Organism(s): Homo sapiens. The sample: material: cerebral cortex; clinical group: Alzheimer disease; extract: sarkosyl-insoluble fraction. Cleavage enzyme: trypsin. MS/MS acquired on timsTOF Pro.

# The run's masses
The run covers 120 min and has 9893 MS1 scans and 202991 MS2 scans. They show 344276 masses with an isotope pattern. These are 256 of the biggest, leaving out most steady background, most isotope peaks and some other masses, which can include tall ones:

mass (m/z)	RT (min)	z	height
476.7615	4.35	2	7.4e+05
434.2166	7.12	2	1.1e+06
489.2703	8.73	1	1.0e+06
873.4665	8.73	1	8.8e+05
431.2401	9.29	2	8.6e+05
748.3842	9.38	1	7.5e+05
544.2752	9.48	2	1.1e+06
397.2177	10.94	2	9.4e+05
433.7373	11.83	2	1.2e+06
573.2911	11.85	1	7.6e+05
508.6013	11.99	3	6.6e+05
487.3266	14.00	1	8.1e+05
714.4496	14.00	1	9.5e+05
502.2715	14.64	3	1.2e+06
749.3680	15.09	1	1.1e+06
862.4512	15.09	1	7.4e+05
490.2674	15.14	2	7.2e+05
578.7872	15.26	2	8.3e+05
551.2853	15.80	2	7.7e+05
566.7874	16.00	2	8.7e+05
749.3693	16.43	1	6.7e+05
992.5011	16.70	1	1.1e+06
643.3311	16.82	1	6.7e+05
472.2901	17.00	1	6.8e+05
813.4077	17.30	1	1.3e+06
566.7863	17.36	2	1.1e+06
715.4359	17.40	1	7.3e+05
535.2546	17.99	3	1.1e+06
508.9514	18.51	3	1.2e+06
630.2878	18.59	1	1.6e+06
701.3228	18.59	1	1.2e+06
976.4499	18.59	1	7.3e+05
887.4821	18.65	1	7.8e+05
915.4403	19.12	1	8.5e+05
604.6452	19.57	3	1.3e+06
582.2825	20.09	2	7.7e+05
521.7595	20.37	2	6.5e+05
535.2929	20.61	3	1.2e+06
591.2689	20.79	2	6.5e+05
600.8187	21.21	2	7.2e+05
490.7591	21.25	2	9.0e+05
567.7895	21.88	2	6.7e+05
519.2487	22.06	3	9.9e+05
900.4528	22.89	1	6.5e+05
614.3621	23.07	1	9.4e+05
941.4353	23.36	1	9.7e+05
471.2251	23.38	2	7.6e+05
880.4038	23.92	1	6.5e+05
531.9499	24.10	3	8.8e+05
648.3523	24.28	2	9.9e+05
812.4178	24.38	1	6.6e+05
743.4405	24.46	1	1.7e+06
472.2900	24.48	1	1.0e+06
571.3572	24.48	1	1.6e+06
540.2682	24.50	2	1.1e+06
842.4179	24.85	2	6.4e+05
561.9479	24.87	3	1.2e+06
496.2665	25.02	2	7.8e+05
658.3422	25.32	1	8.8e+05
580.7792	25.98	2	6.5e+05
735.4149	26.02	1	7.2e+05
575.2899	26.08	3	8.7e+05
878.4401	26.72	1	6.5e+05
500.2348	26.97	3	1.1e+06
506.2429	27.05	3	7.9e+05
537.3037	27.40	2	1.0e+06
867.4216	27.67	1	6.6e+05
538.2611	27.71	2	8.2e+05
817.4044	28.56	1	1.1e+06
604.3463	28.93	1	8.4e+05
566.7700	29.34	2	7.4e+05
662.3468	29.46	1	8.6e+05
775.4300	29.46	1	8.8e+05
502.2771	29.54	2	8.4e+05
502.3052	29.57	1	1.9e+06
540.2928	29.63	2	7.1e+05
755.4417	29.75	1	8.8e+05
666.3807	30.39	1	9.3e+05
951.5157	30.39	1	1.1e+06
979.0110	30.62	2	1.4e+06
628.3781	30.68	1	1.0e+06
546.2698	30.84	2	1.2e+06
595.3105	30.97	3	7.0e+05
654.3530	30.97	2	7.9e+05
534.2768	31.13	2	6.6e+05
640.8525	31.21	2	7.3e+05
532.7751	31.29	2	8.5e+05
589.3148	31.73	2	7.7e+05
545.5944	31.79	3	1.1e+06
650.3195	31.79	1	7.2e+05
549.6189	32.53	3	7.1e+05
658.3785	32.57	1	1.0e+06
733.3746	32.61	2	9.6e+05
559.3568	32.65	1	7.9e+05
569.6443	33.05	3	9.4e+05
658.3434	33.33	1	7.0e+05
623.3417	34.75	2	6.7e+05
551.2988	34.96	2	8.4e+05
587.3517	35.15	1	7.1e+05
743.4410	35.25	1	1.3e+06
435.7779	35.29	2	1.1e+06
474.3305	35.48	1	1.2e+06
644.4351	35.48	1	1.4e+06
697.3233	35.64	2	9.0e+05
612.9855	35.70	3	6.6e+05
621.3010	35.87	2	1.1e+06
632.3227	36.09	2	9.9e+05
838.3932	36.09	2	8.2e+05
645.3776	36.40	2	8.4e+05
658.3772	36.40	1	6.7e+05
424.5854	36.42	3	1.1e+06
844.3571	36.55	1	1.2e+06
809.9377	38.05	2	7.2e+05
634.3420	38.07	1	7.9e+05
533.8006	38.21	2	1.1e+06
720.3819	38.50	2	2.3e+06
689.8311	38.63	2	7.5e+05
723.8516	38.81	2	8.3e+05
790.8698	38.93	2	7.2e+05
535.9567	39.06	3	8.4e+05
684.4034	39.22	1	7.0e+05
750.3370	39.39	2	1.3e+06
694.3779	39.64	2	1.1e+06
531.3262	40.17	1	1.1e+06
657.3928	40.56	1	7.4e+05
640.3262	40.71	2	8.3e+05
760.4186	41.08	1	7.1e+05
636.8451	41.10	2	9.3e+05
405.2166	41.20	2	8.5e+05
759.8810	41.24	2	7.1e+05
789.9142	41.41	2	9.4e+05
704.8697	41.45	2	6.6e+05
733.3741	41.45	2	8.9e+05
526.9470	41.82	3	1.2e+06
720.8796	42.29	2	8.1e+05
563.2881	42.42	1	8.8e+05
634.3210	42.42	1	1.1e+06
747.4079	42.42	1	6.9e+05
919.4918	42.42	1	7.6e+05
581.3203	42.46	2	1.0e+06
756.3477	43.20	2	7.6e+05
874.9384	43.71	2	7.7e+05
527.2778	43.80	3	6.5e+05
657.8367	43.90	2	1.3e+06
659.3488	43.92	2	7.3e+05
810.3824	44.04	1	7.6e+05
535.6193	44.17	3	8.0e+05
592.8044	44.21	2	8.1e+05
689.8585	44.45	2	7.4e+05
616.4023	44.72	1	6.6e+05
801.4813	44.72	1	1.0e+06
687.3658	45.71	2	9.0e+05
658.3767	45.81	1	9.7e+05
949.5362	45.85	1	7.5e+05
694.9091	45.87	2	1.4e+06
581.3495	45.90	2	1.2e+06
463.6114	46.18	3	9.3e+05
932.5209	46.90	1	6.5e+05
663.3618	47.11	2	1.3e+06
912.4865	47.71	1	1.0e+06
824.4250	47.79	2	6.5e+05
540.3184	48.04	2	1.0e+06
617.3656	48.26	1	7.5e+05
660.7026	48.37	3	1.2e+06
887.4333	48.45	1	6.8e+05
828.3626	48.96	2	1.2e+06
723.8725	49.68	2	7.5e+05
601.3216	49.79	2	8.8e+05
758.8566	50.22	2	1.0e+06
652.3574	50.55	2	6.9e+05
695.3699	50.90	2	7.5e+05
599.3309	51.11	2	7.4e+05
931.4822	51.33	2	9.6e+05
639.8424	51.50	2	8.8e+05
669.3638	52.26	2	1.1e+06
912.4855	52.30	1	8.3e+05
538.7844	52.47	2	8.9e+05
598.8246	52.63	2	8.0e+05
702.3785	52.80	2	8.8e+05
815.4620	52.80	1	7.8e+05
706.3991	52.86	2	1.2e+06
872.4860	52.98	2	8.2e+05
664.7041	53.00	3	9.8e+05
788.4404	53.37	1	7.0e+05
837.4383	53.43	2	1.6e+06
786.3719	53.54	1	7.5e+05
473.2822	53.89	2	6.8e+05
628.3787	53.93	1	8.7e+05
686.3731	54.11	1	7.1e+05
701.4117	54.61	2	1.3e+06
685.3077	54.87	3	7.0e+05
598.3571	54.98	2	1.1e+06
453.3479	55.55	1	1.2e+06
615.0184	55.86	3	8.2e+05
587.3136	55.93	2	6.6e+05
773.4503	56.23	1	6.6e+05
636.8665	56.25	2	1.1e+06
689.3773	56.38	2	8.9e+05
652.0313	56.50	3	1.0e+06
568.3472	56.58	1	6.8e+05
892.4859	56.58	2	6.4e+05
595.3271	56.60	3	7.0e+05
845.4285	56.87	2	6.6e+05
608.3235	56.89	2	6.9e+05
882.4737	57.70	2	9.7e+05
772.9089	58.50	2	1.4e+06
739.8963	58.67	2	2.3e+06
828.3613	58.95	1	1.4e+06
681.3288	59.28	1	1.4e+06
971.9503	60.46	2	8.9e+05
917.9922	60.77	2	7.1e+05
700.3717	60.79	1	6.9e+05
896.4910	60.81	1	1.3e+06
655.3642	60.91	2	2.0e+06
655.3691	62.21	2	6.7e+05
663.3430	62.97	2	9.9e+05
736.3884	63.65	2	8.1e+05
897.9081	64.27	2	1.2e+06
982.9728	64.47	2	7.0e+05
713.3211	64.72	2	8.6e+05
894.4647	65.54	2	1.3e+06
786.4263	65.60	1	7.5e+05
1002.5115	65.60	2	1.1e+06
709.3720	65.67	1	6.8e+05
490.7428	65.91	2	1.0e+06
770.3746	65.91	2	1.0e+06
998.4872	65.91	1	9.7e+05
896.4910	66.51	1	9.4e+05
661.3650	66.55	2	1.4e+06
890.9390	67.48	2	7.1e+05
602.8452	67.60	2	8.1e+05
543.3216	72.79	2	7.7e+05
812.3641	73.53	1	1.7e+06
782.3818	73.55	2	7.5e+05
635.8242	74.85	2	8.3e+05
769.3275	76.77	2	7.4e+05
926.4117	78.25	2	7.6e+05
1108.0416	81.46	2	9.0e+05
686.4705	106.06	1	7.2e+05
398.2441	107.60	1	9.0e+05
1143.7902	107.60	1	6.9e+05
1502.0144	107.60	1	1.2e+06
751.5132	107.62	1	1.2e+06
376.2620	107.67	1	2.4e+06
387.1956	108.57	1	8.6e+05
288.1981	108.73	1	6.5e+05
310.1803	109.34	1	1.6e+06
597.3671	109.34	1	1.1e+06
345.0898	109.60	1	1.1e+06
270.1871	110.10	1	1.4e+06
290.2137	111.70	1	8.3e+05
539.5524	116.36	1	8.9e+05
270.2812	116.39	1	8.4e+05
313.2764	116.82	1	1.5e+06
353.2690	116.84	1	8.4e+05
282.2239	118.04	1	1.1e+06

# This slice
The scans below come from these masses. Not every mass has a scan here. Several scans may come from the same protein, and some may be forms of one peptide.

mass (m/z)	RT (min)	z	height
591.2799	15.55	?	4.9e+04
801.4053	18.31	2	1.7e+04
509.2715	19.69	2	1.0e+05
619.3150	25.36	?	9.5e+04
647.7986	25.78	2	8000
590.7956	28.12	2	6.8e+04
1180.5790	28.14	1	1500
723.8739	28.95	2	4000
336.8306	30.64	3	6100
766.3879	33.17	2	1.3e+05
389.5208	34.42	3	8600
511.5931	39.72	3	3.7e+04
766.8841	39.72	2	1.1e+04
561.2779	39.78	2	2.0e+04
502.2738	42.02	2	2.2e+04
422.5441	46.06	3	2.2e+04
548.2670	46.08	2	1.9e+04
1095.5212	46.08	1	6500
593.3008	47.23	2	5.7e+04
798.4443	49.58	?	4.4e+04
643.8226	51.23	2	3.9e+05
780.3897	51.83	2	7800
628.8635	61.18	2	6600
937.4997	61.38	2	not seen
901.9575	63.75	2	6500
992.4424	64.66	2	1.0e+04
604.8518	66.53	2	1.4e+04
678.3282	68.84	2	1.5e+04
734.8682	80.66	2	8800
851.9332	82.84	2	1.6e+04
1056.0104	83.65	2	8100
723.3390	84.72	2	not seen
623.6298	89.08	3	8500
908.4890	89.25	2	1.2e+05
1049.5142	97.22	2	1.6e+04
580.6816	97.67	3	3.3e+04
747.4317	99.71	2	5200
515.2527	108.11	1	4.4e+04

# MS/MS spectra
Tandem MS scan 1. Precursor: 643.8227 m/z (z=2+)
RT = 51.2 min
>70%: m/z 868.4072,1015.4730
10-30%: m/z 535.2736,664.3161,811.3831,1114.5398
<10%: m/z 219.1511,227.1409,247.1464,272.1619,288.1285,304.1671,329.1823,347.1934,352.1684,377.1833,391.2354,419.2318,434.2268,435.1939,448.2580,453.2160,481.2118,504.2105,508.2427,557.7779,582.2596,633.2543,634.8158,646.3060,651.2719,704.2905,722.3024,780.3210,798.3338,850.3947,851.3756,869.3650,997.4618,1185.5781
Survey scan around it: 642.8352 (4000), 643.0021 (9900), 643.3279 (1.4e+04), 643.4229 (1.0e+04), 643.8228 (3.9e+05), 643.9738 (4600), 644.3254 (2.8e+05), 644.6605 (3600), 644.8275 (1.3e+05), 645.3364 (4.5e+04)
Fragment ions: 219.1511: internal VF-CO, 247.1464: internal VF, 272.1619: b3, 304.1671: internal VFG, 329.1823: y3-H2O, 347.1934: y3, 352.1684: internal FGF, 391.2354: a4, 419.2318: b4, 434.2268: y4, 481.2118: internal FGFE, 508.2427: y9^2+, 535.2736: y5, 557.7779: y10^2+, 634.8158: p-H2O^2+, 646.3060: y6-H2O, 664.3161: y6, 811.3831: y7, 850.3947: y8-H2O, 851.3756: y8-NH3, 868.4072: y8, 997.4618: y9-H2O, 1015.4730: y9, 1114.5398: y10, 1185.5781: y11
Shortlist:
  TAVFGFETSEAK | 0.99
From: Major vault protein (MVP, Q14764)

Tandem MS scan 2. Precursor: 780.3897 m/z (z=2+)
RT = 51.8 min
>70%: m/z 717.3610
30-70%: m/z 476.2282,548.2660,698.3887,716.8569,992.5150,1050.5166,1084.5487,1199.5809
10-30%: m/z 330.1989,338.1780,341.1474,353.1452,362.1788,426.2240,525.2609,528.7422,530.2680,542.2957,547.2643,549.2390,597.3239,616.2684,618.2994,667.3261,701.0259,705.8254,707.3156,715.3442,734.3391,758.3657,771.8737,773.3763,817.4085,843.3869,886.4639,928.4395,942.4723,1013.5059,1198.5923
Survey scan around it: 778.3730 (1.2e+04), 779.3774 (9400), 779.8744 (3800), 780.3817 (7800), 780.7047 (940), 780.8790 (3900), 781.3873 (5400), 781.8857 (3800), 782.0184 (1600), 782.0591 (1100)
Fragment ions: 338.1780: y2, 362.1788: b3, 476.2282: b4, 547.2643: b5, 616.2684: y4, 618.2994: b6, 715.3442: y5, 716.8569: y12^2+, 717.3610: b7, 771.8737: p-NH3^2+, 843.3869: y6, 942.4723: y7, 1013.5059: y8, 1084.5487: y9, 1198.5923: y10
Shortlist:
  [Formyl]-VPHNAAVQVYDYR | 0.90
From: Major vault protein (MVP, Q14764)

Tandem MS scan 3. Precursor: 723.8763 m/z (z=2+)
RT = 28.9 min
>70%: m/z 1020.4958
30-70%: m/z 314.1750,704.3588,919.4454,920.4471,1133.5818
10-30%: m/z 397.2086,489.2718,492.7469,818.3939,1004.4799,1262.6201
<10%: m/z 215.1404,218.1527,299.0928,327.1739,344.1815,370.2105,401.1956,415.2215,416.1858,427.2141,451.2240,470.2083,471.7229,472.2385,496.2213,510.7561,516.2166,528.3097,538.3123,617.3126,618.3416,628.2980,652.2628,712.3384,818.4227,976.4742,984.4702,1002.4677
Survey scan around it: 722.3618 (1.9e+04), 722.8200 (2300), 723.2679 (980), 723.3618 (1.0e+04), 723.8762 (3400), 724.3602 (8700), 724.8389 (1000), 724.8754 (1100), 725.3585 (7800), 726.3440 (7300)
Fragment ions: 215.1404: internal IT, 218.1527: y2, 314.1750: b3, 344.1815: internal EIT, 401.1956: y8-NH3^2+, 451.2240: y9-H2O^2+, 472.2385: y5-NH3, 489.2718: y5, 510.7561: y10^2+, 528.3097: b5, 704.3588: y7, 818.3939: y8, 919.4454: y9, 1002.4677: y10-H2O, 1020.4958: y10, 1133.5818: y11, 1262.6201: y12
Shortlist:
  AIEITTNSQEAAAK | 0.99
From: Major vault protein (MVP, Q14764)

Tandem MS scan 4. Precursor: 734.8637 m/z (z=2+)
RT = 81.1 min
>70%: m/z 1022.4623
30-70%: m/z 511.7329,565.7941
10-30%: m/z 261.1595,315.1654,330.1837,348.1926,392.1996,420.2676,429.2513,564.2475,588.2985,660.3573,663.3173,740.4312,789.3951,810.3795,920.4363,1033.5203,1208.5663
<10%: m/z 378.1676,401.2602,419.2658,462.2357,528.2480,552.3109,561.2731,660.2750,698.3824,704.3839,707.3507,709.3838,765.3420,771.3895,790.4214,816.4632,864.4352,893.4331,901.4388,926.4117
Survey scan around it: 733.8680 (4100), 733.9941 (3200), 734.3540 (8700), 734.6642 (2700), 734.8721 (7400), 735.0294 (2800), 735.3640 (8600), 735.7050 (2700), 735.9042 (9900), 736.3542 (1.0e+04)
Fragment ions: 261.1595: b2, 330.1837: b3-H2O, 348.1926: b3, 392.1996: y3, 429.2513: b4-H2O, 511.7329: y9^2+, 561.2731: y10^2+, 564.2475: y5, 663.3173: y6, 810.3795: y7, 1022.4623: y9, 1208.5663: y11
Shortlist:
  LFSVPDFVGDAC[Propionamide]K | 0.99
From: Major vault protein (MVP, Q14764)

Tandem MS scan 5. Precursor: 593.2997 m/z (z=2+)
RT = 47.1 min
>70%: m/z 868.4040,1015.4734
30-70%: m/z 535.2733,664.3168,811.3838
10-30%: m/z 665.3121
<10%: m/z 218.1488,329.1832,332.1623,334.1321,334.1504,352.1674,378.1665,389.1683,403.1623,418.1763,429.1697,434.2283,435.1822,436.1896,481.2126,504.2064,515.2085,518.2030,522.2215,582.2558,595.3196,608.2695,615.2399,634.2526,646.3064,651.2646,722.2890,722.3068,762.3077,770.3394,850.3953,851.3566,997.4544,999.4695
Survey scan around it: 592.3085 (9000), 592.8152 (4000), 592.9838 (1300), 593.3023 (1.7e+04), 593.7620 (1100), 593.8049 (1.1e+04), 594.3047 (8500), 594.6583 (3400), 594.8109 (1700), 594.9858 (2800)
Against scan 1, this peptide measures about 101.05 Da lighter. Shared peaks include scan 1's y4, y5, y6, y7, y8 and y9.
Fragment ions: 218.1488: y2, 329.1832: y3-H2O, 352.1674: internal FGF, 378.1665: internal FET, 389.1683: internal TSEA, 434.2283: y4, 535.2733: y5, 646.3064: y6-H2O, 664.3168: y6, 811.3838: y7, 850.3953: y8-H2O, 868.4040: y8, 997.4544: y9-H2O, 1015.4734: y9
Shortlist:
  AVFGFETSEAK | 0.99
From: Major vault protein (MVP, Q14764)

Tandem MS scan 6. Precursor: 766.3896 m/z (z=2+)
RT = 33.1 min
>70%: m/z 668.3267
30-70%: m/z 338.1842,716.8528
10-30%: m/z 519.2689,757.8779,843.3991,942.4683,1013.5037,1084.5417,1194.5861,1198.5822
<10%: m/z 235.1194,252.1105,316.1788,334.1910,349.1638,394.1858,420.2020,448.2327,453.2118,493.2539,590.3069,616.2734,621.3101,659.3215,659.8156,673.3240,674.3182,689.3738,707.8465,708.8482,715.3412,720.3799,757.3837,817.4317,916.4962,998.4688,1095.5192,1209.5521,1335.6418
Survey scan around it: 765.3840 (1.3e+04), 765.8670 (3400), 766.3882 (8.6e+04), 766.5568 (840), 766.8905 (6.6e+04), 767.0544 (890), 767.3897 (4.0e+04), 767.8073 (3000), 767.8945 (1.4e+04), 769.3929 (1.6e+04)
Against scan 2, this peptide measures about 28.00 Da lighter. The peaks in common include scan 2's y4, y5, y6, y7, y8, y9, y10 and y12^2+. Moved by the same mass: that scan's b4 to 448.2327, b5 to 519.2689, b6 to 590.3069, b7 to 689.3738.
Fragment ions: 235.1194: internal PH, 252.1105: internal HN, 316.1788: b3-H2O, 334.1910: b3, 338.1842: y2, 349.1638: internal PHN, 394.1858: internal HNAA, 420.2020: internal PHNA, 448.2327: b4, 453.2118: y3, 519.2689: b5, 590.3069: b6, 616.2734: y4, 659.3215: y11-H2O^2+, 659.8156: y11-NH3^2+, 668.3267: y11^2+, 689.3738: b7, 707.8465: y12-H2O^2+, 715.3412: y5, 716.8528: y12^2+, 757.3837: p-H2O^2+, 757.8779: p-NH3^2+, 817.4317: b8, 843.3991: y6, 916.4962: b9, 942.4683: y7, 1013.5037: y8, 1084.5417: y9, 1194.5861: b11, 1198.5822: y10, 1335.6418: y11
Shortlist:
  VPHNAAVQVYDYR | 0.99
From: Major vault protein (MVP, Q14764)

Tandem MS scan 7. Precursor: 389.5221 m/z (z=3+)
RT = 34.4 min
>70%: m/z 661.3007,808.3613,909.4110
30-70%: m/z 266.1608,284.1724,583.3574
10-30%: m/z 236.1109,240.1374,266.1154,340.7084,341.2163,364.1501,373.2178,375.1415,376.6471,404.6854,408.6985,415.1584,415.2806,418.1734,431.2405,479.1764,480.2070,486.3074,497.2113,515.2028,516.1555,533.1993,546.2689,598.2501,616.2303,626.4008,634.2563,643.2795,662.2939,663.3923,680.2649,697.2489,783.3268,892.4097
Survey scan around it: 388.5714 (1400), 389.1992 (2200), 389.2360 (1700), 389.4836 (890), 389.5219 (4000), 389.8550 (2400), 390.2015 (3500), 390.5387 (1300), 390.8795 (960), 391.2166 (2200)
Fragment ions: 240.1374: b3-H2O, 266.1608: y2-H2O, 284.1724: y2, 364.1501: internal TFD, 404.6854: y6^2+, 431.2405: y3, 479.1764: internal TFDD, 546.2689: y4, 643.2795: y5-H2O, 661.3007: y5, 808.3613: y6, 909.4110: y7
Shortlist:
  ASVTFDDFHK | 0.99
From: Major vault protein (MVP, Q14764)

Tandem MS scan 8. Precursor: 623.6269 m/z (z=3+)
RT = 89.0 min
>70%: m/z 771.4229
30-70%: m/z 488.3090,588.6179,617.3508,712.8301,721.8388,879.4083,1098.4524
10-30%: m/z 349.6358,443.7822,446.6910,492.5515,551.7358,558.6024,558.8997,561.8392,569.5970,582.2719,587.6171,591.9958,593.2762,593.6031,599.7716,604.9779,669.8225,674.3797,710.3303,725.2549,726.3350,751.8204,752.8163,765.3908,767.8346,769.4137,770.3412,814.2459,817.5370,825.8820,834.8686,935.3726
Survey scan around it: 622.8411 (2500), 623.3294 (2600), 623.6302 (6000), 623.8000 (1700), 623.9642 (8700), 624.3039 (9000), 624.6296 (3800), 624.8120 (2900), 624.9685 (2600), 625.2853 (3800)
Fragment ions: 488.3090: y4, 617.3508: y5, 674.3797: y6, 725.2549: b6, 770.3412: y13-NH3^2+, 771.4229: y7, 935.3726: b8, 1098.4524: b9
Shortlist:
  LAQDPFPLYPGEVLEK + an iron(III) ion in place of three protons (+52.911 Da) (site open) | 0.40
  other | 0.60
From: Major vault protein (MVP, Q14764), if the peptide is right

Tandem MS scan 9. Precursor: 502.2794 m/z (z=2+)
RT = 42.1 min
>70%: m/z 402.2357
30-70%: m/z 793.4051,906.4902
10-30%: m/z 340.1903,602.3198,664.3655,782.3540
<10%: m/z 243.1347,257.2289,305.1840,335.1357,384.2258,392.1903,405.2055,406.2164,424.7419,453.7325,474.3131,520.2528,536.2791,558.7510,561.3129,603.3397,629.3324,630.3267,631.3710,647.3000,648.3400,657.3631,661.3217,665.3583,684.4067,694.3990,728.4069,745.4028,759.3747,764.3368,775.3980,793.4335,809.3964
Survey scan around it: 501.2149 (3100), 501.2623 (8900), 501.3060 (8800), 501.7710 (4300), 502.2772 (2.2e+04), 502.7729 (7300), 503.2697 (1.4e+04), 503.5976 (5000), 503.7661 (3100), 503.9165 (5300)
Fragment ions: 243.1347: internal LE, 305.1840: y3, 340.1903: b3, 384.2258: y4-H2O, 402.2357: y4, 602.3198: b5, 664.3655: y6, 775.3980: y7-H2O, 793.4051: y7, 906.4902: y8
Shortlist:
  PLEYVPSAK | 0.99
From: Major vault protein (MVP, Q14764)

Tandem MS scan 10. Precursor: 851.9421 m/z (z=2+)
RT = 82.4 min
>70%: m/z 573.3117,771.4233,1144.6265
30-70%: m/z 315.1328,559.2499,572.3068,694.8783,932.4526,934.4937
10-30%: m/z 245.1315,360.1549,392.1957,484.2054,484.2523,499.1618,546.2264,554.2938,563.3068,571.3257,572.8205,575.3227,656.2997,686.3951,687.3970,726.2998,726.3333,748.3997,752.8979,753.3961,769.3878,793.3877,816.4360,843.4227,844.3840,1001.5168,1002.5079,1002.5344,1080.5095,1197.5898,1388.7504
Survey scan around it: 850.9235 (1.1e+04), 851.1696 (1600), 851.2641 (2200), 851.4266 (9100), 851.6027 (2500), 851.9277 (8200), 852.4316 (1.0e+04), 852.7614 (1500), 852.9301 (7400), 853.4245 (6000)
Fragment ions: 315.1328: b3, 360.1549: internal DPF, 559.2499: b5, 572.8205: y10^2+, 656.2997: b6, 694.8783: y12^2+, 769.3878: b7, 771.4233: y7, 843.4227: p-NH3^2+, 932.4526: b8, 934.4937: y8, 1144.6265: y10, 1388.7504: y12
Shortlist:
  AQDPFPLYPGEVLEK | 0.90
From: Major vault protein (MVP, Q14764)

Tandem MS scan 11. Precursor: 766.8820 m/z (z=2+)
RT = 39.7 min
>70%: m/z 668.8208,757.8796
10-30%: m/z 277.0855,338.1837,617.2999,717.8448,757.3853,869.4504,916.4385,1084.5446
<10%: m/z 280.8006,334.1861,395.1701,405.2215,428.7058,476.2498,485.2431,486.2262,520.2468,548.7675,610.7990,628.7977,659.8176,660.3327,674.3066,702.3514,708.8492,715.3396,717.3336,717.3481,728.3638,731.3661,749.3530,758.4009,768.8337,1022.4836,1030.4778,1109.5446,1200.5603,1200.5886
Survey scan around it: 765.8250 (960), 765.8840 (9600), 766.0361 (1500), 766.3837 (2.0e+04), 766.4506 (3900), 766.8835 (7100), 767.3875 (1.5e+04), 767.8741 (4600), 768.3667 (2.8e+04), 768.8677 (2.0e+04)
Compared with scan 6, this peptide measures about 0.98 Da heavier. The peaks in common include that scan's b3, y2, y5 and y9. Shifted by that mass, divided by the ion's charge: scan 6's b5 to 520.2468, y11^2+ to 668.8208, y12^2+ to 717.3481.
Fragment ions: 334.1861: b3, 338.1837: y2, 395.1701: internal HN[Deamidated]AA, 520.2468: b5, 659.8176: y11-H2O^2+, 668.8208: y11^2+, 715.3396: y5, 717.3481: y12^2+, 757.8796: p-H2O^2+, 1084.5446: y9
Shortlist:
  VPHN[Deamidated]AAVQVYDYR | 0.98
From: Major vault protein (MVP, Q14764)

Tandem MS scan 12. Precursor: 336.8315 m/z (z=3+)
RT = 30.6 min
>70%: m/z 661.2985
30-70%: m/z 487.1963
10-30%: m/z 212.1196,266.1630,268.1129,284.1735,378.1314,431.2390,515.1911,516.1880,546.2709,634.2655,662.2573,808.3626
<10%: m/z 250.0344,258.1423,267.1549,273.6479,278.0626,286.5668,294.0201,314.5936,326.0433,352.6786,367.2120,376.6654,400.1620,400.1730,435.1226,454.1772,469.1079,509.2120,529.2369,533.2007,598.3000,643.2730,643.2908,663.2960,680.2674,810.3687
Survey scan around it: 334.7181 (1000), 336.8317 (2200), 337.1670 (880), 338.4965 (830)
Against scan 7, this peptide measures about 158.07 Da lighter. Shared peaks include that scan's y2, y3, y4, y5 and y6.
Fragment ions: 266.1630: y2-H2O, 284.1735: y2, 378.1314: internal FDD, 400.1620: internal DFH, 431.2390: y3, 515.1911: internal DDFH, 546.2709: y4, 643.2908: y5-H2O, 661.2985: y5, 808.3626: y6
Shortlist:
  VTFDDFHK | 0.99
From: Major vault protein (MVP, Q14764)

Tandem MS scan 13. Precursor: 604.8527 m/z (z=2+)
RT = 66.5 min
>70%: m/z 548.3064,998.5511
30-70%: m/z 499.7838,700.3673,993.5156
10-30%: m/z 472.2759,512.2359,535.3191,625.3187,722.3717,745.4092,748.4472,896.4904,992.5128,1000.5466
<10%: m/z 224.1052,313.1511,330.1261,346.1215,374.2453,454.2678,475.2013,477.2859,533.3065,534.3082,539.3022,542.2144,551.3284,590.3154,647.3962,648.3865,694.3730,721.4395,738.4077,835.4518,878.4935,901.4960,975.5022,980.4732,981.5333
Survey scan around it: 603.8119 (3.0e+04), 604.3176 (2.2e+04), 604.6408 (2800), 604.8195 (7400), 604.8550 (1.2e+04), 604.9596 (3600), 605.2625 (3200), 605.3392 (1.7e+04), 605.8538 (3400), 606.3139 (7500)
Fragment ions: 374.2453: y3, 499.7838: y9^2+, 512.2359: internal PGVEE, 539.3022: y10-H2O^2+, 548.3064: y10^2+, 625.3187: internal PGVEEL, 694.3730: a7, 722.3717: b7, 745.4092: y6, 835.4518: b8, 901.4960: y8, 981.5333: y9-NH3, 998.5511: y9
Shortlist:
  LPPGVEELLNK | 0.99
From: Major vault protein (MVP, Q14764)

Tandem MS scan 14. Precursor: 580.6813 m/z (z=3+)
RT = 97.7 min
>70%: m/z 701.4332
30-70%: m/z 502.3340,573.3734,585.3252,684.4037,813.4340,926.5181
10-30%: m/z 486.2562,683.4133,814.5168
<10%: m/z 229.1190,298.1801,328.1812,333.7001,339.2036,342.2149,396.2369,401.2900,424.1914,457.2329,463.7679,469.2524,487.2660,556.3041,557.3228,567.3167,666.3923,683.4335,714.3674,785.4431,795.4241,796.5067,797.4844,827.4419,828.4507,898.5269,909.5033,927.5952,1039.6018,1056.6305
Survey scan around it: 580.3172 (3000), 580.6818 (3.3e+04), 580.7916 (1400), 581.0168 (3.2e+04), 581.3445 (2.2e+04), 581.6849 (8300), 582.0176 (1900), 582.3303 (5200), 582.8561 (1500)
Fragment ions: 229.1190: internal EV, 333.7001: b6-H2O^2+, 339.2036: b3-H2O, 342.2149: y6-H2O^2+, 401.2900: y3, 457.2329: internal EVEV, 463.7679: b8^2+, 486.2562: b4, 502.3340: y4, 567.3167: b5-H2O, 573.3734: y5, 585.3252: b5, 666.3923: b6-H2O, 683.4133: y6-H2O, 684.4037: b6, 701.4332: y6, 785.4431: a7, 795.4241: b7-H2O, 796.5067: y7-H2O, 797.4844: y7-NH3, 813.4340: b7, 814.5168: y7, 898.5269: a8, 909.5033: b8-NH3, 926.5181: b8, 927.5952: y8, 1039.6018: b9, 1056.6305: y9
Shortlist:
  KEVEVVEIIQATIIR | 0.99
From: Major vault protein (MVP, Q14764)

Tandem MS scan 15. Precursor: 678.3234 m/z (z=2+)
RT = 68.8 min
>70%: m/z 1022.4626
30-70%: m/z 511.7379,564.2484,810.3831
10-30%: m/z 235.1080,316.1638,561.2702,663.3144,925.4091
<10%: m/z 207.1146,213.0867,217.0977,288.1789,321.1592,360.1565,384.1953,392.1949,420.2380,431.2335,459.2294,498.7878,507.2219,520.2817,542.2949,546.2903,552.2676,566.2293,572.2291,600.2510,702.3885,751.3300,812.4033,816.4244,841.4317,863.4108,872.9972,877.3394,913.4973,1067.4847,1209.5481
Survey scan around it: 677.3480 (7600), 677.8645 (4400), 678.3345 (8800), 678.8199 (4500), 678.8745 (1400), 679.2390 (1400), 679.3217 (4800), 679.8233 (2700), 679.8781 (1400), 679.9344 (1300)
Against scan 4, this peptide measures about 113.08 Da lighter. The peaks in common include that scan's y3, y5, y6, y7, y9, y9^2+ and y10^2+. Moved by the same mass: scan 4's b3 to 235.1080 (b2 here).
Fragment ions: 207.1146: a2, 213.0867: internal PD, 217.0977: b2-H2O, 235.1080: b2, 316.1638: b3-H2O, 321.1592: y2, 360.1565: internal PDF, 392.1949: y3, 431.2335: b4, 507.2219: y4, 511.7379: y9^2+, 552.2676: y10-H2O^2+, 561.2702: y10^2+, 564.2484: y5, 663.3144: y6, 810.3831: y7, 925.4091: y8, 1022.4626: y9
Shortlist:
  FSVPDFVGDAC[Propionamide]K | 0.99
From: Major vault protein (MVP, Q14764)

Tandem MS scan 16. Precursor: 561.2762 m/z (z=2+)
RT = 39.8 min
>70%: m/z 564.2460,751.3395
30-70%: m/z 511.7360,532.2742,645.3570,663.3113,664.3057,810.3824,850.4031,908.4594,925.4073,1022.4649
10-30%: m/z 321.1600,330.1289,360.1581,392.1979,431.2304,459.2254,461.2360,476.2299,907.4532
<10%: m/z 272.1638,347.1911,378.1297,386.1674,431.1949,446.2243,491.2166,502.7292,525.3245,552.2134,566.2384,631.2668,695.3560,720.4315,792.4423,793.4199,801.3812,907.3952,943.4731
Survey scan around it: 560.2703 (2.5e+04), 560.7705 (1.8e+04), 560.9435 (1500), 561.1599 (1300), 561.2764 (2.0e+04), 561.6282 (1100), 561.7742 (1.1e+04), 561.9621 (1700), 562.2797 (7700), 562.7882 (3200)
Relative to scan 15, the neutral mass is about 234.09 Da lighter. Recurring here: scan 15's y2, y3, y5, y6, y7, y8, y9 and y9^2+.
Fragment ions: 321.1600: y2, 360.1581: internal PDF, 392.1979: y3, 431.2304: a4, 459.2254: b4, 502.7292: y9-H2O^2+, 511.7360: y9^2+, 564.2460: y5, 663.3113: y6, 801.3812: b8, 810.3824: y7, 907.3952: y8-H2O, 925.4073: y8, 1022.4649: y9
Shortlist:
  VPDFVGDAC[Propionamide]K | 0.99
From: Major vault protein (MVP, Q14764)

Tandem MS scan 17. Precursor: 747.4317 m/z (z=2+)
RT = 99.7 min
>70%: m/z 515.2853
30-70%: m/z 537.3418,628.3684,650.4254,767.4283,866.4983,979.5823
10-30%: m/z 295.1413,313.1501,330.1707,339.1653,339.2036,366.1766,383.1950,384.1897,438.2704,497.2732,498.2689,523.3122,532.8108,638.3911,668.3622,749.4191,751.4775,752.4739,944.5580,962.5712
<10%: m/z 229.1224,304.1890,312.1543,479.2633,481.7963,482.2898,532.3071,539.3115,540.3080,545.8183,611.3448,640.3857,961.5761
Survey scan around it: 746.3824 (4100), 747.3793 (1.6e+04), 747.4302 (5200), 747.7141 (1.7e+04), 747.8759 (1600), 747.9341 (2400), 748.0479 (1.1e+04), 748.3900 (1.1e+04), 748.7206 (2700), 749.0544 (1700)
Fragment ions: 229.1224: b2, 295.1413: internal PNT-H2O, 304.1890: y3, 312.1543: b3-H2O, 313.1501: internal PNT, 330.1707: b3, 339.2036: internal PLQ, 384.1897: internal PNTA, 438.2704: internal PLQV, 497.2732: y5-H2O, 515.2853: y5, 537.3418: internal PLQVV, 540.3080: b5, 611.3448: y6-NH3, 628.3684: y6, 650.4254: internal PLQVVL, 668.3622: b6, 749.4191: b7-H2O, 767.4283: b7, 866.4983: b8, 961.5761: b9-H2O, 962.5712: b9-NH3, 979.5823: b9
Shortlist:
  DITPLQVVLPNTAL | 0.99
From: Major vault protein (MVP, Q14764)

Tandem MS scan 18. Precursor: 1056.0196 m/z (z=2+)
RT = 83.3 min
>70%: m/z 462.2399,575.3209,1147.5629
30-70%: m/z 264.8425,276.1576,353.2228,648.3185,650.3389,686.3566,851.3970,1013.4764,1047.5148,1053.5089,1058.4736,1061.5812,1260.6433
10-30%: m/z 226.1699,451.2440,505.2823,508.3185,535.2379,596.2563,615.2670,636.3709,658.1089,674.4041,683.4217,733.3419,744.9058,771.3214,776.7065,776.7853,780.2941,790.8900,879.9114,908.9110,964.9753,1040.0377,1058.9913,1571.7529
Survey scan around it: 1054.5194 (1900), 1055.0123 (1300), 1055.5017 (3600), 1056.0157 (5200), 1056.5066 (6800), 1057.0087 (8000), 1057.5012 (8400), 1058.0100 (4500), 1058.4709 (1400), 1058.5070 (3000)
Fragment ions: 276.1576: y2, 462.2399: y3, 575.3209: y4, 851.3970: b8, 1047.5148: p-NH3^2+, 1147.5629: y9, 1260.6433: y10
Shortlist:
  [Formyl]-AVIGSTYMLTQDEVLWEK | 0.25
  AVIGS[Formyl]TYMLTQDEVLWEK | 0.05
  other | 0.70
The doubt is over which residue is modified.
From: Major vault protein (MVP, Q14764), if the peptide is right

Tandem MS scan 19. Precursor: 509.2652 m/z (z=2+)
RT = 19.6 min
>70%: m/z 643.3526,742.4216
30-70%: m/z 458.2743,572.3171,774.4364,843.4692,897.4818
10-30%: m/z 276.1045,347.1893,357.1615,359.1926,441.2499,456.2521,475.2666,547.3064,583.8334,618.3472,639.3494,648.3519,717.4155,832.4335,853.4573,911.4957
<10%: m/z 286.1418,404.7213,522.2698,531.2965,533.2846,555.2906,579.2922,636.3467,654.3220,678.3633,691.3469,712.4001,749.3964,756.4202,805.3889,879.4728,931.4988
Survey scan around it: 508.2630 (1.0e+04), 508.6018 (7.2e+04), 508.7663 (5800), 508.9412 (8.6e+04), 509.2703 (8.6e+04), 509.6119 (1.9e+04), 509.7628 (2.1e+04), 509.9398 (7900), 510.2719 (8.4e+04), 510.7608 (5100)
Fragment ions: 276.1045: b2, 357.1615: b3-H2O, 441.2499: y4-NH3, 458.2743: y4, 555.2906: y5-NH3, 572.3171: y5, 643.3526: y6, 742.4216: y7, 843.4692: y8
Shortlist:
  C[Propionamide]TVANPVSR | 0.99
From: Major vault protein (MVP, Q14764)

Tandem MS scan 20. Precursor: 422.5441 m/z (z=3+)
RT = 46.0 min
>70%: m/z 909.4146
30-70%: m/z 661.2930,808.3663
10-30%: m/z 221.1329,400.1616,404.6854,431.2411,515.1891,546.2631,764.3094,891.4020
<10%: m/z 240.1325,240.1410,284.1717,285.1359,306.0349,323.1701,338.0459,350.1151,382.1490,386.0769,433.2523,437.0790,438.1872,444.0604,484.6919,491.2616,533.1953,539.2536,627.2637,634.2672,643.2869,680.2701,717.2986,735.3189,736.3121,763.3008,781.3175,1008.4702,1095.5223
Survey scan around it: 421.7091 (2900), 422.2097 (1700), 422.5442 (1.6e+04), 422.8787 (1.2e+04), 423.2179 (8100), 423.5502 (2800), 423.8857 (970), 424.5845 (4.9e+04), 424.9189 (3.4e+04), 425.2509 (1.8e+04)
Relative to scan 7, the neutral mass is about 99.07 Da heavier. The peaks in common include scan 7's y2, y3, y4, y5, y6, y6^2+ and y7.
Fragment ions: 240.1325: b3-H2O, 284.1717: y2, 285.1359: internal FH, 400.1616: internal DFH, 404.6854: y6^2+, 431.2411: y3, 515.1891: internal DDFH, 539.2536: y9-H2O^2+, 546.2631: y4, 643.2869: y5-H2O, 661.2930: y5, 808.3663: y6, 891.4020: y7-H2O, 909.4146: y7, 1008.4702: y8, 1095.5223: y9
Shortlist:
  VASVTFDDFHK | 0.99
From: Major vault protein (MVP, Q14764)

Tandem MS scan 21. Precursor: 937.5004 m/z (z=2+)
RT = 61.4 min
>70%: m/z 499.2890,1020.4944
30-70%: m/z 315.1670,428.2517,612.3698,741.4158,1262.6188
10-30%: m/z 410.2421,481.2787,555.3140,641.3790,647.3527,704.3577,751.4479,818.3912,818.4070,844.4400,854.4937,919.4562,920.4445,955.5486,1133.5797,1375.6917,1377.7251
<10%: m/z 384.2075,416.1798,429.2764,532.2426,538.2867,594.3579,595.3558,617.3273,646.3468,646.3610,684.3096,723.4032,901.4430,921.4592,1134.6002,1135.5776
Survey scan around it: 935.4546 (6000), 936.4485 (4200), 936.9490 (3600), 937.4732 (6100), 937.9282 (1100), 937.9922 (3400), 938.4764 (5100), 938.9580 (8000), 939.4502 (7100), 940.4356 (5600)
Against scan 3, the neutral mass is about 427.25 Da heavier. Recurring here: scan 3's y7, y8, y9, y10, y11 and y12. Moved by the same mass: scan 3's b3 to 741.4158 (b7 here), b5 to 955.5486 (b9 here).
Fragment ions: 315.1670: b3, 410.2421: b4-H2O, 416.1798: internal SQEA, 428.2517: b4, 481.2787: b5-H2O, 499.2890: b5, 594.3579: b6-H2O, 612.3698: b6, 617.3273: y6, 704.3577: y7, 723.4032: b7-H2O, 741.4158: b7, 818.4070: y8, 844.4400: y16^2+, 854.4937: b8, 901.4430: y9-H2O, 919.4562: y9, 955.5486: b9, 1020.4944: y10, 1133.5797: y11, 1262.6188: y12, 1375.6917: y13
Shortlist:
  SVQLAIEITTNSQEAAAK | 0.99
From: Major vault protein (MVP, Q14764)

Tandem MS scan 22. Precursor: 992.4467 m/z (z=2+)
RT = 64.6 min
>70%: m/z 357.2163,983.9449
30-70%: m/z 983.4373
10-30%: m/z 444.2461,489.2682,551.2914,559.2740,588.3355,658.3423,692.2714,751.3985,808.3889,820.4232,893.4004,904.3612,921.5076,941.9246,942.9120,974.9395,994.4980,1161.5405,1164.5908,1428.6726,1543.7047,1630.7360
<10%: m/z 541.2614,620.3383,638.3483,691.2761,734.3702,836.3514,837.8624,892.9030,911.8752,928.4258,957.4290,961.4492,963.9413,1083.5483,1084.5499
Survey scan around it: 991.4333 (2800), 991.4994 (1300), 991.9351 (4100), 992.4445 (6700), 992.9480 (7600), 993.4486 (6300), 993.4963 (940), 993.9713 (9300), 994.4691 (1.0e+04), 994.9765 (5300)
Fragment ions: 489.2682: y4, 588.3355: y5, 620.3383: b6-H2O, 638.3483: b6, 734.3702: y6-NH3, 751.3985: y6, 836.3514: y14^2+, 892.9030: y15^2+, 893.4004: y15^2+ isotope, 921.5076: y8, 928.4258: y16^2+, 983.4373: p-H2O^2+, 983.9449: p-NH3^2+, 1164.5908: y10
Shortlist:
  QAIPLDENEGIYVQDVK plus an iron(III) ion in place of three protons (+52.911 Da), site not determined | 0.90
From: Major vault protein (MVP, Q14764)

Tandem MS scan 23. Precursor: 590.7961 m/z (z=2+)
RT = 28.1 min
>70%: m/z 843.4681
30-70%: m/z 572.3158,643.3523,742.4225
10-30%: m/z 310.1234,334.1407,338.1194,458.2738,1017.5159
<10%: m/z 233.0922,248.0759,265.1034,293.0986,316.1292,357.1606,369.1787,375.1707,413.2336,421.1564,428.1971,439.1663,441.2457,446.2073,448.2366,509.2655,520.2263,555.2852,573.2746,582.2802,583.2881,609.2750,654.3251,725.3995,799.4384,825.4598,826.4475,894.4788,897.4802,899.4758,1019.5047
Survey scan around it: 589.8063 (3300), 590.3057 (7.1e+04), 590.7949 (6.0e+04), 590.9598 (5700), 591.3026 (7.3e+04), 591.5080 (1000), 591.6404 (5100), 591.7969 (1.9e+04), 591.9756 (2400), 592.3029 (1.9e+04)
Against scan 19, the neutral mass is about 163.06 Da heavier. Shared peaks include scan 19's y4, y5, y6, y7 and y8. Shifted by that mass: scan 19's b2 to 439.1663 (b3 here).
Fragment ions: 310.1234: a2, 338.1194: b2, 357.1606: internal C[Propionamide]TV-H2O, 375.1707: internal C[Propionamide]TV, 413.2336: y8-H2O^2+, 421.1564: b3-H2O, 439.1663: b3, 441.2457: y4-NH3, 446.2073: internal C[Propionamide]TVA, 458.2738: y4, 509.2655: y9^2+, 520.2263: b4-H2O, 555.2852: y5-NH3, 572.3158: y5, 582.2802: p-NH3^2+, 609.2750: b5, 643.3523: y6, 725.3995: y7-NH3, 742.4225: y7, 825.4598: y8-H2O, 826.4475: y8-NH3, 843.4681: y8, 1017.5159: y9
Shortlist:
  YC[Propionamide]TVANPVSR | 0.99
From: Major vault protein (MVP, Q14764)

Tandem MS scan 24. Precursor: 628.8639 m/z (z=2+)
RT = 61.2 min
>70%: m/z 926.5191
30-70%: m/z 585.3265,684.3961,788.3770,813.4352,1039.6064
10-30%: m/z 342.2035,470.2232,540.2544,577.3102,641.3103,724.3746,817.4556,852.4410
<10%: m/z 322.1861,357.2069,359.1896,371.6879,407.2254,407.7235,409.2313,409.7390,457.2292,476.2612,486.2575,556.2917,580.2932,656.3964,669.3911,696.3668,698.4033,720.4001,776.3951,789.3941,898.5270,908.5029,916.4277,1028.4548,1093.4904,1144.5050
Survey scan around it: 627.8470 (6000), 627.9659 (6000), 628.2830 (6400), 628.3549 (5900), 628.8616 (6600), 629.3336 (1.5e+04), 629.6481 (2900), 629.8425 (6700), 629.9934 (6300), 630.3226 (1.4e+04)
Relative to scan 14, the neutral mass is about 483.31 Da lighter. The peaks in common include scan 14's b4, b5, b6, b7, b8 and b9.
Fragment ions: 342.2035: internal VEI, 407.2254: b7^2+, 457.2292: internal EVEV, 486.2575: b4, 556.2917: y5-NH3, 585.3265: b5, 656.3964: a6, 684.3961: b6, 813.4352: b7, 898.5270: a8, 908.5029: b8-H2O, 926.5191: b8, 1039.6064: b9
Shortlist:
  KEVEVVEIIQA | 0.99
From: Major vault protein (MVP, Q14764)

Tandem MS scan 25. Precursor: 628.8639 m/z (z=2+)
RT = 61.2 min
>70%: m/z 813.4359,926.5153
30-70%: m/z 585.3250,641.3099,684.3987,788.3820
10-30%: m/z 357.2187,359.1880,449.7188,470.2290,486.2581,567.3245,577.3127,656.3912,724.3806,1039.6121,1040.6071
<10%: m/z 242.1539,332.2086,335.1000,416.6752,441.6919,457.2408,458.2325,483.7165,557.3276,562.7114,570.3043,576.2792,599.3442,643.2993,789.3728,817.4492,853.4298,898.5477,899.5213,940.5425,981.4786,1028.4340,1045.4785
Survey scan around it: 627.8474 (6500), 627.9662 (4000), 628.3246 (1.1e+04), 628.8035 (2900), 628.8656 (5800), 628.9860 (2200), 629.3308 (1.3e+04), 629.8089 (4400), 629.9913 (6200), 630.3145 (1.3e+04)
The same precursor as scan 24 and at about the same time. Shared peaks include that scan's b4, b5, b6, b7, b8 and b9.
Fragment ions: 357.2187: b3, 486.2581: b4, 557.3276: a5, 567.3245: b5-H2O, 585.3250: b5, 684.3987: b6, 813.4359: b7, 926.5153: b8, 1039.6121: b9, 1040.6071: b9 isotope
Shortlist:
  KEVEVVEIIQA | 0.99
From: Major vault protein (MVP, Q14764)

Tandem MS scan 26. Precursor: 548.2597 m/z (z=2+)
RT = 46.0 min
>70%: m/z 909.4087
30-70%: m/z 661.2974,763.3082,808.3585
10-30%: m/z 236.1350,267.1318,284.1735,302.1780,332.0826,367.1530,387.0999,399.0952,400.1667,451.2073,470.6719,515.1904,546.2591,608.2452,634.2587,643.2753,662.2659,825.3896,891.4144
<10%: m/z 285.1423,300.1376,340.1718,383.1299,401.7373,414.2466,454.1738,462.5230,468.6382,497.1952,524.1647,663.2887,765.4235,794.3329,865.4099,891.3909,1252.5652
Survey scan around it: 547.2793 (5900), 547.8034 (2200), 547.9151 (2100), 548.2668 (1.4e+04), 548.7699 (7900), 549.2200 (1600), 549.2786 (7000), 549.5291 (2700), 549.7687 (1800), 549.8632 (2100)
Compared with scan 7, this peptide measures about 71.04 Da lighter. Recurring here: that scan's y2, y4, y5, y6 and y7.
Fragment ions: 284.1735: y2, 515.1904: internal DDFH, 546.2591: y4, 643.2753: y5-H2O, 661.2974: y5, 794.3329: b7-H2O, 808.3585: y6, 891.3909: y7-H2O, 909.4087: y7
Shortlist:
  SVTFDDFHK | 0.99
From: Major vault protein (MVP, Q14764)

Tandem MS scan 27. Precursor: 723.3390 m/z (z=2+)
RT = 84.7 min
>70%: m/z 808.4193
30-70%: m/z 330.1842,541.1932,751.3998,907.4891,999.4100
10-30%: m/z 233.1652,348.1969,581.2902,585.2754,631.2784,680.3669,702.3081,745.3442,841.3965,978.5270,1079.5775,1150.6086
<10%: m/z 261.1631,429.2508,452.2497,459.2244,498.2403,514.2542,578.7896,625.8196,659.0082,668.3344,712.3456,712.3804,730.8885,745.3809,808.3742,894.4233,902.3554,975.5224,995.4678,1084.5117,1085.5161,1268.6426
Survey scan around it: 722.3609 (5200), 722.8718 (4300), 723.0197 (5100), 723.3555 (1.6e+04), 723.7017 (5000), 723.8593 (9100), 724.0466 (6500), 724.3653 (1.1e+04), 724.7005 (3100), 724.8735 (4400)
Fragment ions: 233.1652: a2, 261.1631: b2, 330.1842: b3-H2O, 348.1969: b3, 429.2508: b4-H2O, 459.2244: internal VPDF, 541.1932: y5, 902.3554: y8, 999.4100: y9
Shortlist:
  LFSVPDFVGDAC[Trioxidation]K | 0.35
  other | 0.65
From: Major vault protein (MVP, Q14764), if the peptide is right

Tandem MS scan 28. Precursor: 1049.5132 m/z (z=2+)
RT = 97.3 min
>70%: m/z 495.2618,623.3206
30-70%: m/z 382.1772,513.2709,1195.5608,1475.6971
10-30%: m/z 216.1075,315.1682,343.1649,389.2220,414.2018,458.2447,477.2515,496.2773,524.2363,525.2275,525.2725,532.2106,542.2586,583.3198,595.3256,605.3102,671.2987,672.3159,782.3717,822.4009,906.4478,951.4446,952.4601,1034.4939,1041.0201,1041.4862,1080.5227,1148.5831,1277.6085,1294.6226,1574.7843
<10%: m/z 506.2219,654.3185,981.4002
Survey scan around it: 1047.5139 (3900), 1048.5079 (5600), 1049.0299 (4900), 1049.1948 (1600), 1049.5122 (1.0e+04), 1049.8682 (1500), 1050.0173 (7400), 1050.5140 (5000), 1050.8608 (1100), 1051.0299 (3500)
Fragment ions: 343.1649: internal QDV, 382.1772: b3, 389.2220: internal FLQ, 414.2018: internal GIQD, 477.2515: b4-H2O, 495.2618: b4, 506.2219: y4-H2O, 524.2363: y4, 595.3256: a5, 605.3102: b5-H2O, 623.3206: b5, 822.4009: y7, 951.4446: y8, 1034.4939: b9, 1475.6971: y13, 1574.7843: b14
Shortlist:
  SFFLQPGEQLEQGIQDVY | 0.90
From: Major vault protein (MVP, Q14764)

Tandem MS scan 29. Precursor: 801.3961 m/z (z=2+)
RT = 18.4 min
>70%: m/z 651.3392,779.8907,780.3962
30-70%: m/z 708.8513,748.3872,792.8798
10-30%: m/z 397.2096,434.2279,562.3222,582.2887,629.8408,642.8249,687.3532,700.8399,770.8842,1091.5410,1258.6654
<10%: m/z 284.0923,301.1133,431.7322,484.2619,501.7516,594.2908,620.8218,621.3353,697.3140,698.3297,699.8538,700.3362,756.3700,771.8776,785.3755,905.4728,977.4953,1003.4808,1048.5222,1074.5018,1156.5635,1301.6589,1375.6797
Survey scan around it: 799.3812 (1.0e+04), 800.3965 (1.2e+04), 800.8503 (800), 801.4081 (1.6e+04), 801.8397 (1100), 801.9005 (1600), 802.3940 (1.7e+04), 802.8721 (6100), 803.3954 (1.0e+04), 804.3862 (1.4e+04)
Fragment ions: 284.0923: b3-NH3, 301.1133: b3, 397.2096: internal DPLA, 434.2279: y4, 501.7516: y9-H2O^2+, 562.3222: y5, 582.2887: b6, 594.2908: y11-NH3^2+, 642.8249: y12-NH3^2+, 651.3392: y12^2+, 697.3140: b7, 699.8538: y13-H2O^2+, 700.3362: y13-NH3^2+, 708.8513: y13^2+, 748.3872: y7, 792.8798: p-NH3^2+, 905.4728: y8, 1003.4808: y9-NH3, 1074.5018: y10-NH3, 1091.5410: y10, 1301.6589: y12
Shortlist:
  GQDPLADR[Deamidated]GEKDTAK | 0.90
From: Major vault protein (MVP, Q14764)

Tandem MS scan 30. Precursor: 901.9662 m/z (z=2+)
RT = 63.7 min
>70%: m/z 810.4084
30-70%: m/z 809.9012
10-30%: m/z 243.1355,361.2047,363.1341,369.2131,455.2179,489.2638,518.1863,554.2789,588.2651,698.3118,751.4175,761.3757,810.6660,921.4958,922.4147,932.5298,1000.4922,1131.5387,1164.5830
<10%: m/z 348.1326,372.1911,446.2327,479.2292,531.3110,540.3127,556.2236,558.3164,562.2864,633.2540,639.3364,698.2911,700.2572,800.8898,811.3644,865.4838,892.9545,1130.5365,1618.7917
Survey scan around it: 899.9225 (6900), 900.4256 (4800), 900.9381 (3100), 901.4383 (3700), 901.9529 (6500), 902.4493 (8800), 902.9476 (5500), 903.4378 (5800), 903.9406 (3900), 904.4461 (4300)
Against scan 22, the neutral mass is about 180.96 Da lighter. Shared peaks include that scan's y4, y8 and y10.
Fragment ions: 361.2047: y3, 489.2638: y4, 639.3364: b6, 761.3757: y13^2+, 800.8898: y14-H2O^2+, 809.9012: y14^2+, 892.9545: p-H2O^2+, 921.4958: y8, 922.4147: b9-NH3, 1164.5830: y10, 1618.7917: y14
Shortlist:
  AIPLDENEGIYVQDVK | 0.90
From: Major vault protein (MVP, Q14764)

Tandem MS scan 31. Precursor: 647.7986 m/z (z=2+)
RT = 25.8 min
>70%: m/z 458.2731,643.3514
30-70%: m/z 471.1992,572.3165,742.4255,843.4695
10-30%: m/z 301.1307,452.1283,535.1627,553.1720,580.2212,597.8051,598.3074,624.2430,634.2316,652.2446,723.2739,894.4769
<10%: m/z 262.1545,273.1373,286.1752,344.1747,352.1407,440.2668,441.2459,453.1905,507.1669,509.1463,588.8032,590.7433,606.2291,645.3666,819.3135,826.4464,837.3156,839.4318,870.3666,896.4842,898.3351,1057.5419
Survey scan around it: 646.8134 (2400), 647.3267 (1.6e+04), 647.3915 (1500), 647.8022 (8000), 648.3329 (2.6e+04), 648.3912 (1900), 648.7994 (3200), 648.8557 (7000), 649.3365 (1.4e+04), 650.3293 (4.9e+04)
Against scan 23, this peptide measures about 114.00 Da heavier. Shared peaks include that scan's y4, y5, y6, y7 and y8. Shifted by that mass: that scan's b2 to 452.1283 (b3 here), b3 to 553.1720 (b4 here), b5 to 723.2739 (b6 here).
Fragment ions: 262.1545: y2, 273.1373: a2, 301.1307: b2, 440.2668: y4-H2O, 441.2459: y4-NH3, 452.1283: b3, 458.2731: y4, 535.1627: b4-H2O, 553.1720: b4, 572.3165: y5, 624.2430: a5, 634.2316: b5-H2O, 643.3514: y6, 652.2446: b5, 723.2739: b6, 742.4255: y7, 819.3135: b7-H2O, 826.4464: y8-NH3, 837.3156: b7, 843.4695: y8
Shortlist:
  HYC[Trioxidation]TVANPVSR | 0.90
From: Major vault protein (MVP, Q14764)

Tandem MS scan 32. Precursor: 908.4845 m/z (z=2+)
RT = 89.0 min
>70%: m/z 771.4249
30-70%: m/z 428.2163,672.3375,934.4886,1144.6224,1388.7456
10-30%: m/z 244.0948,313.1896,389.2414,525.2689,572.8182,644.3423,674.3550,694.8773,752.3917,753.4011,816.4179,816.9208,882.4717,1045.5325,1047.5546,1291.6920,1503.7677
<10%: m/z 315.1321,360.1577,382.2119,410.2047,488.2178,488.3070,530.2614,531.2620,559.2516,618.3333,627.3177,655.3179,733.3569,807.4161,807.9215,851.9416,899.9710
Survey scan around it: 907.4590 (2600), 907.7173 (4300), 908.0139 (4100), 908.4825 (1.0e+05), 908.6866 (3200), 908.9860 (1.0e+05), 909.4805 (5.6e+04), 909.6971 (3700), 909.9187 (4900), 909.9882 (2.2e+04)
Against scan 10, the neutral mass is about 113.08 Da heavier. Recurring here: that scan's y7, y8, y10, y10^2+, y12 and y12^2+. Shifted by that mass: scan 10's b3 to 428.2163 (b4 here), b5 to 672.3375 (b6 here), b7 to 882.4717 (b8 here), b8 to 1045.5325 (b9 here).
Fragment ions: 244.0948: internal QD, 313.1896: b3, 315.1321: internal AQD, 360.1577: internal DPF, 389.2414: y3, 410.2047: b4-H2O, 428.2163: b4, 488.2178: internal QDPF, 488.3070: y4, 525.2689: b5, 572.8182: y10^2+, 618.3333: internal PFPLY, 644.3423: a6, 655.3179: b6-NH3, 672.3375: b6, 694.8773: y12^2+, 752.3917: y13^2+, 753.4011: y7-H2O, 771.4249: y7, 807.4161: y14-H2O^2+, 807.9215: y14-NH3^2+, 816.4179: y14^2+, 816.9208: y14^2+ isotope, 851.9416: y15^2+, 882.4717: b8, 899.9710: p-NH3^2+, 934.4886: y8, 1045.5325: b9, 1047.5546: y9, 1144.6224: y10, 1291.6920: y11, 1388.7456: y12, 1503.7677: y13
Shortlist:
  LAQDPFPLYPGEVLEK | 0.99
From: Major vault protein (MVP, Q14764)

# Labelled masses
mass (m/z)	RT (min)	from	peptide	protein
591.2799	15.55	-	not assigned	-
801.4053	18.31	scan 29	GQDPLADR[Deamidated]GEKDTAK	MVP
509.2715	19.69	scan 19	C[Propionamide]TVANPVSR	MVP
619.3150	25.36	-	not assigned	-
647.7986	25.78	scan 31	HYC[Trioxidation]TVANPVSR	MVP
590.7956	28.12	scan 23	YC[Propionamide]TVANPVSR	MVP
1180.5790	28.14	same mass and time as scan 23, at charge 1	YC[Propionamide]TVANPVSR	MVP
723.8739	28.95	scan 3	AIEITTNSQEAAAK	MVP
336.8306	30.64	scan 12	VTFDDFHK	MVP
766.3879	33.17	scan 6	VPHNAAVQVYDYR	MVP
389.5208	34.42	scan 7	ASVTFDDFHK	MVP
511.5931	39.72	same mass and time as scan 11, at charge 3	VPHN[Deamidated]AAVQVYDYR	MVP
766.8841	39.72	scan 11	VPHN[Deamidated]AAVQVYDYR	MVP
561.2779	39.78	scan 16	VPDFVGDAC[Propionamide]K	MVP
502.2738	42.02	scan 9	PLEYVPSAK	MVP
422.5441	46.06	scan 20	VASVTFDDFHK	MVP
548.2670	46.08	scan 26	SVTFDDFHK	MVP
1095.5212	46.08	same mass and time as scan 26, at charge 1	SVTFDDFHK	MVP
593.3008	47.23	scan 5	AVFGFETSEAK	MVP
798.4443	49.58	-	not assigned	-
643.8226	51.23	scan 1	TAVFGFETSEAK	MVP
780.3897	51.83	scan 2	[Formyl]-VPHNAAVQVYDYR	MVP
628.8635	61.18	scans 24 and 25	KEVEVVEIIQA	MVP
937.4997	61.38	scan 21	SVQLAIEITTNSQEAAAK	MVP
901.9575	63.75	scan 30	AIPLDENEGIYVQDVK	MVP
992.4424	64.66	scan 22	QAIPLDENEGIYVQDVK with an iron(III) ion in place of three protons (+52.911 Da); the site is not settled	MVP
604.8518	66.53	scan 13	LPPGVEELLNK	MVP
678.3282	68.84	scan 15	FSVPDFVGDAC[Propionamide]K	MVP
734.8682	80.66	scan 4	LFSVPDFVGDAC[Propionamide]K	MVP
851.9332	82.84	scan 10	AQDPFPLYPGEVLEK	MVP
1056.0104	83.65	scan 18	[Formyl]-AVIGSTYMLTQDEVLWEK (only a guess)	MVP, if the peptide is right
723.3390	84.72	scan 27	LFSVPDFVGDAC[Trioxidation]K (only a guess)	MVP, if the peptide is right
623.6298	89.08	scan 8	LAQDPFPLYPGEVLEK + an iron(III) ion in place of three protons (+52.911 Da) (site open) (only a guess)	MVP, if the peptide is right
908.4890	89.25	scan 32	LAQDPFPLYPGEVLEK	MVP
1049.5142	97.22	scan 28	SFFLQPGEQLEQGIQDVY	MVP
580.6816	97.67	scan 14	KEVEVVEIIQATIIR	MVP
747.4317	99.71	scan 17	DITPLQVVLPNTAL	MVP
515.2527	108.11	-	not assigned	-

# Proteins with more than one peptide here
- Scans 1, 2, 3, 4, 5, 6, 7, 9, 10, 11, 12, 13, 14, 15, 16, 17, 19, 20, 21, 22, 23, 24, 25, 26, 28, 29, 30, 31 and 32: 26 peptides of Major vault protein (MVP, Q14764). These scans cover residues 57-67, 92-121, 155-169, 307-324, 362-370, 378-394, 419-444, 462-474, 561-573, 583-593, 601-612 and 657-674 of its 893 residues. Scans 8, 18 and 27 may belong here too.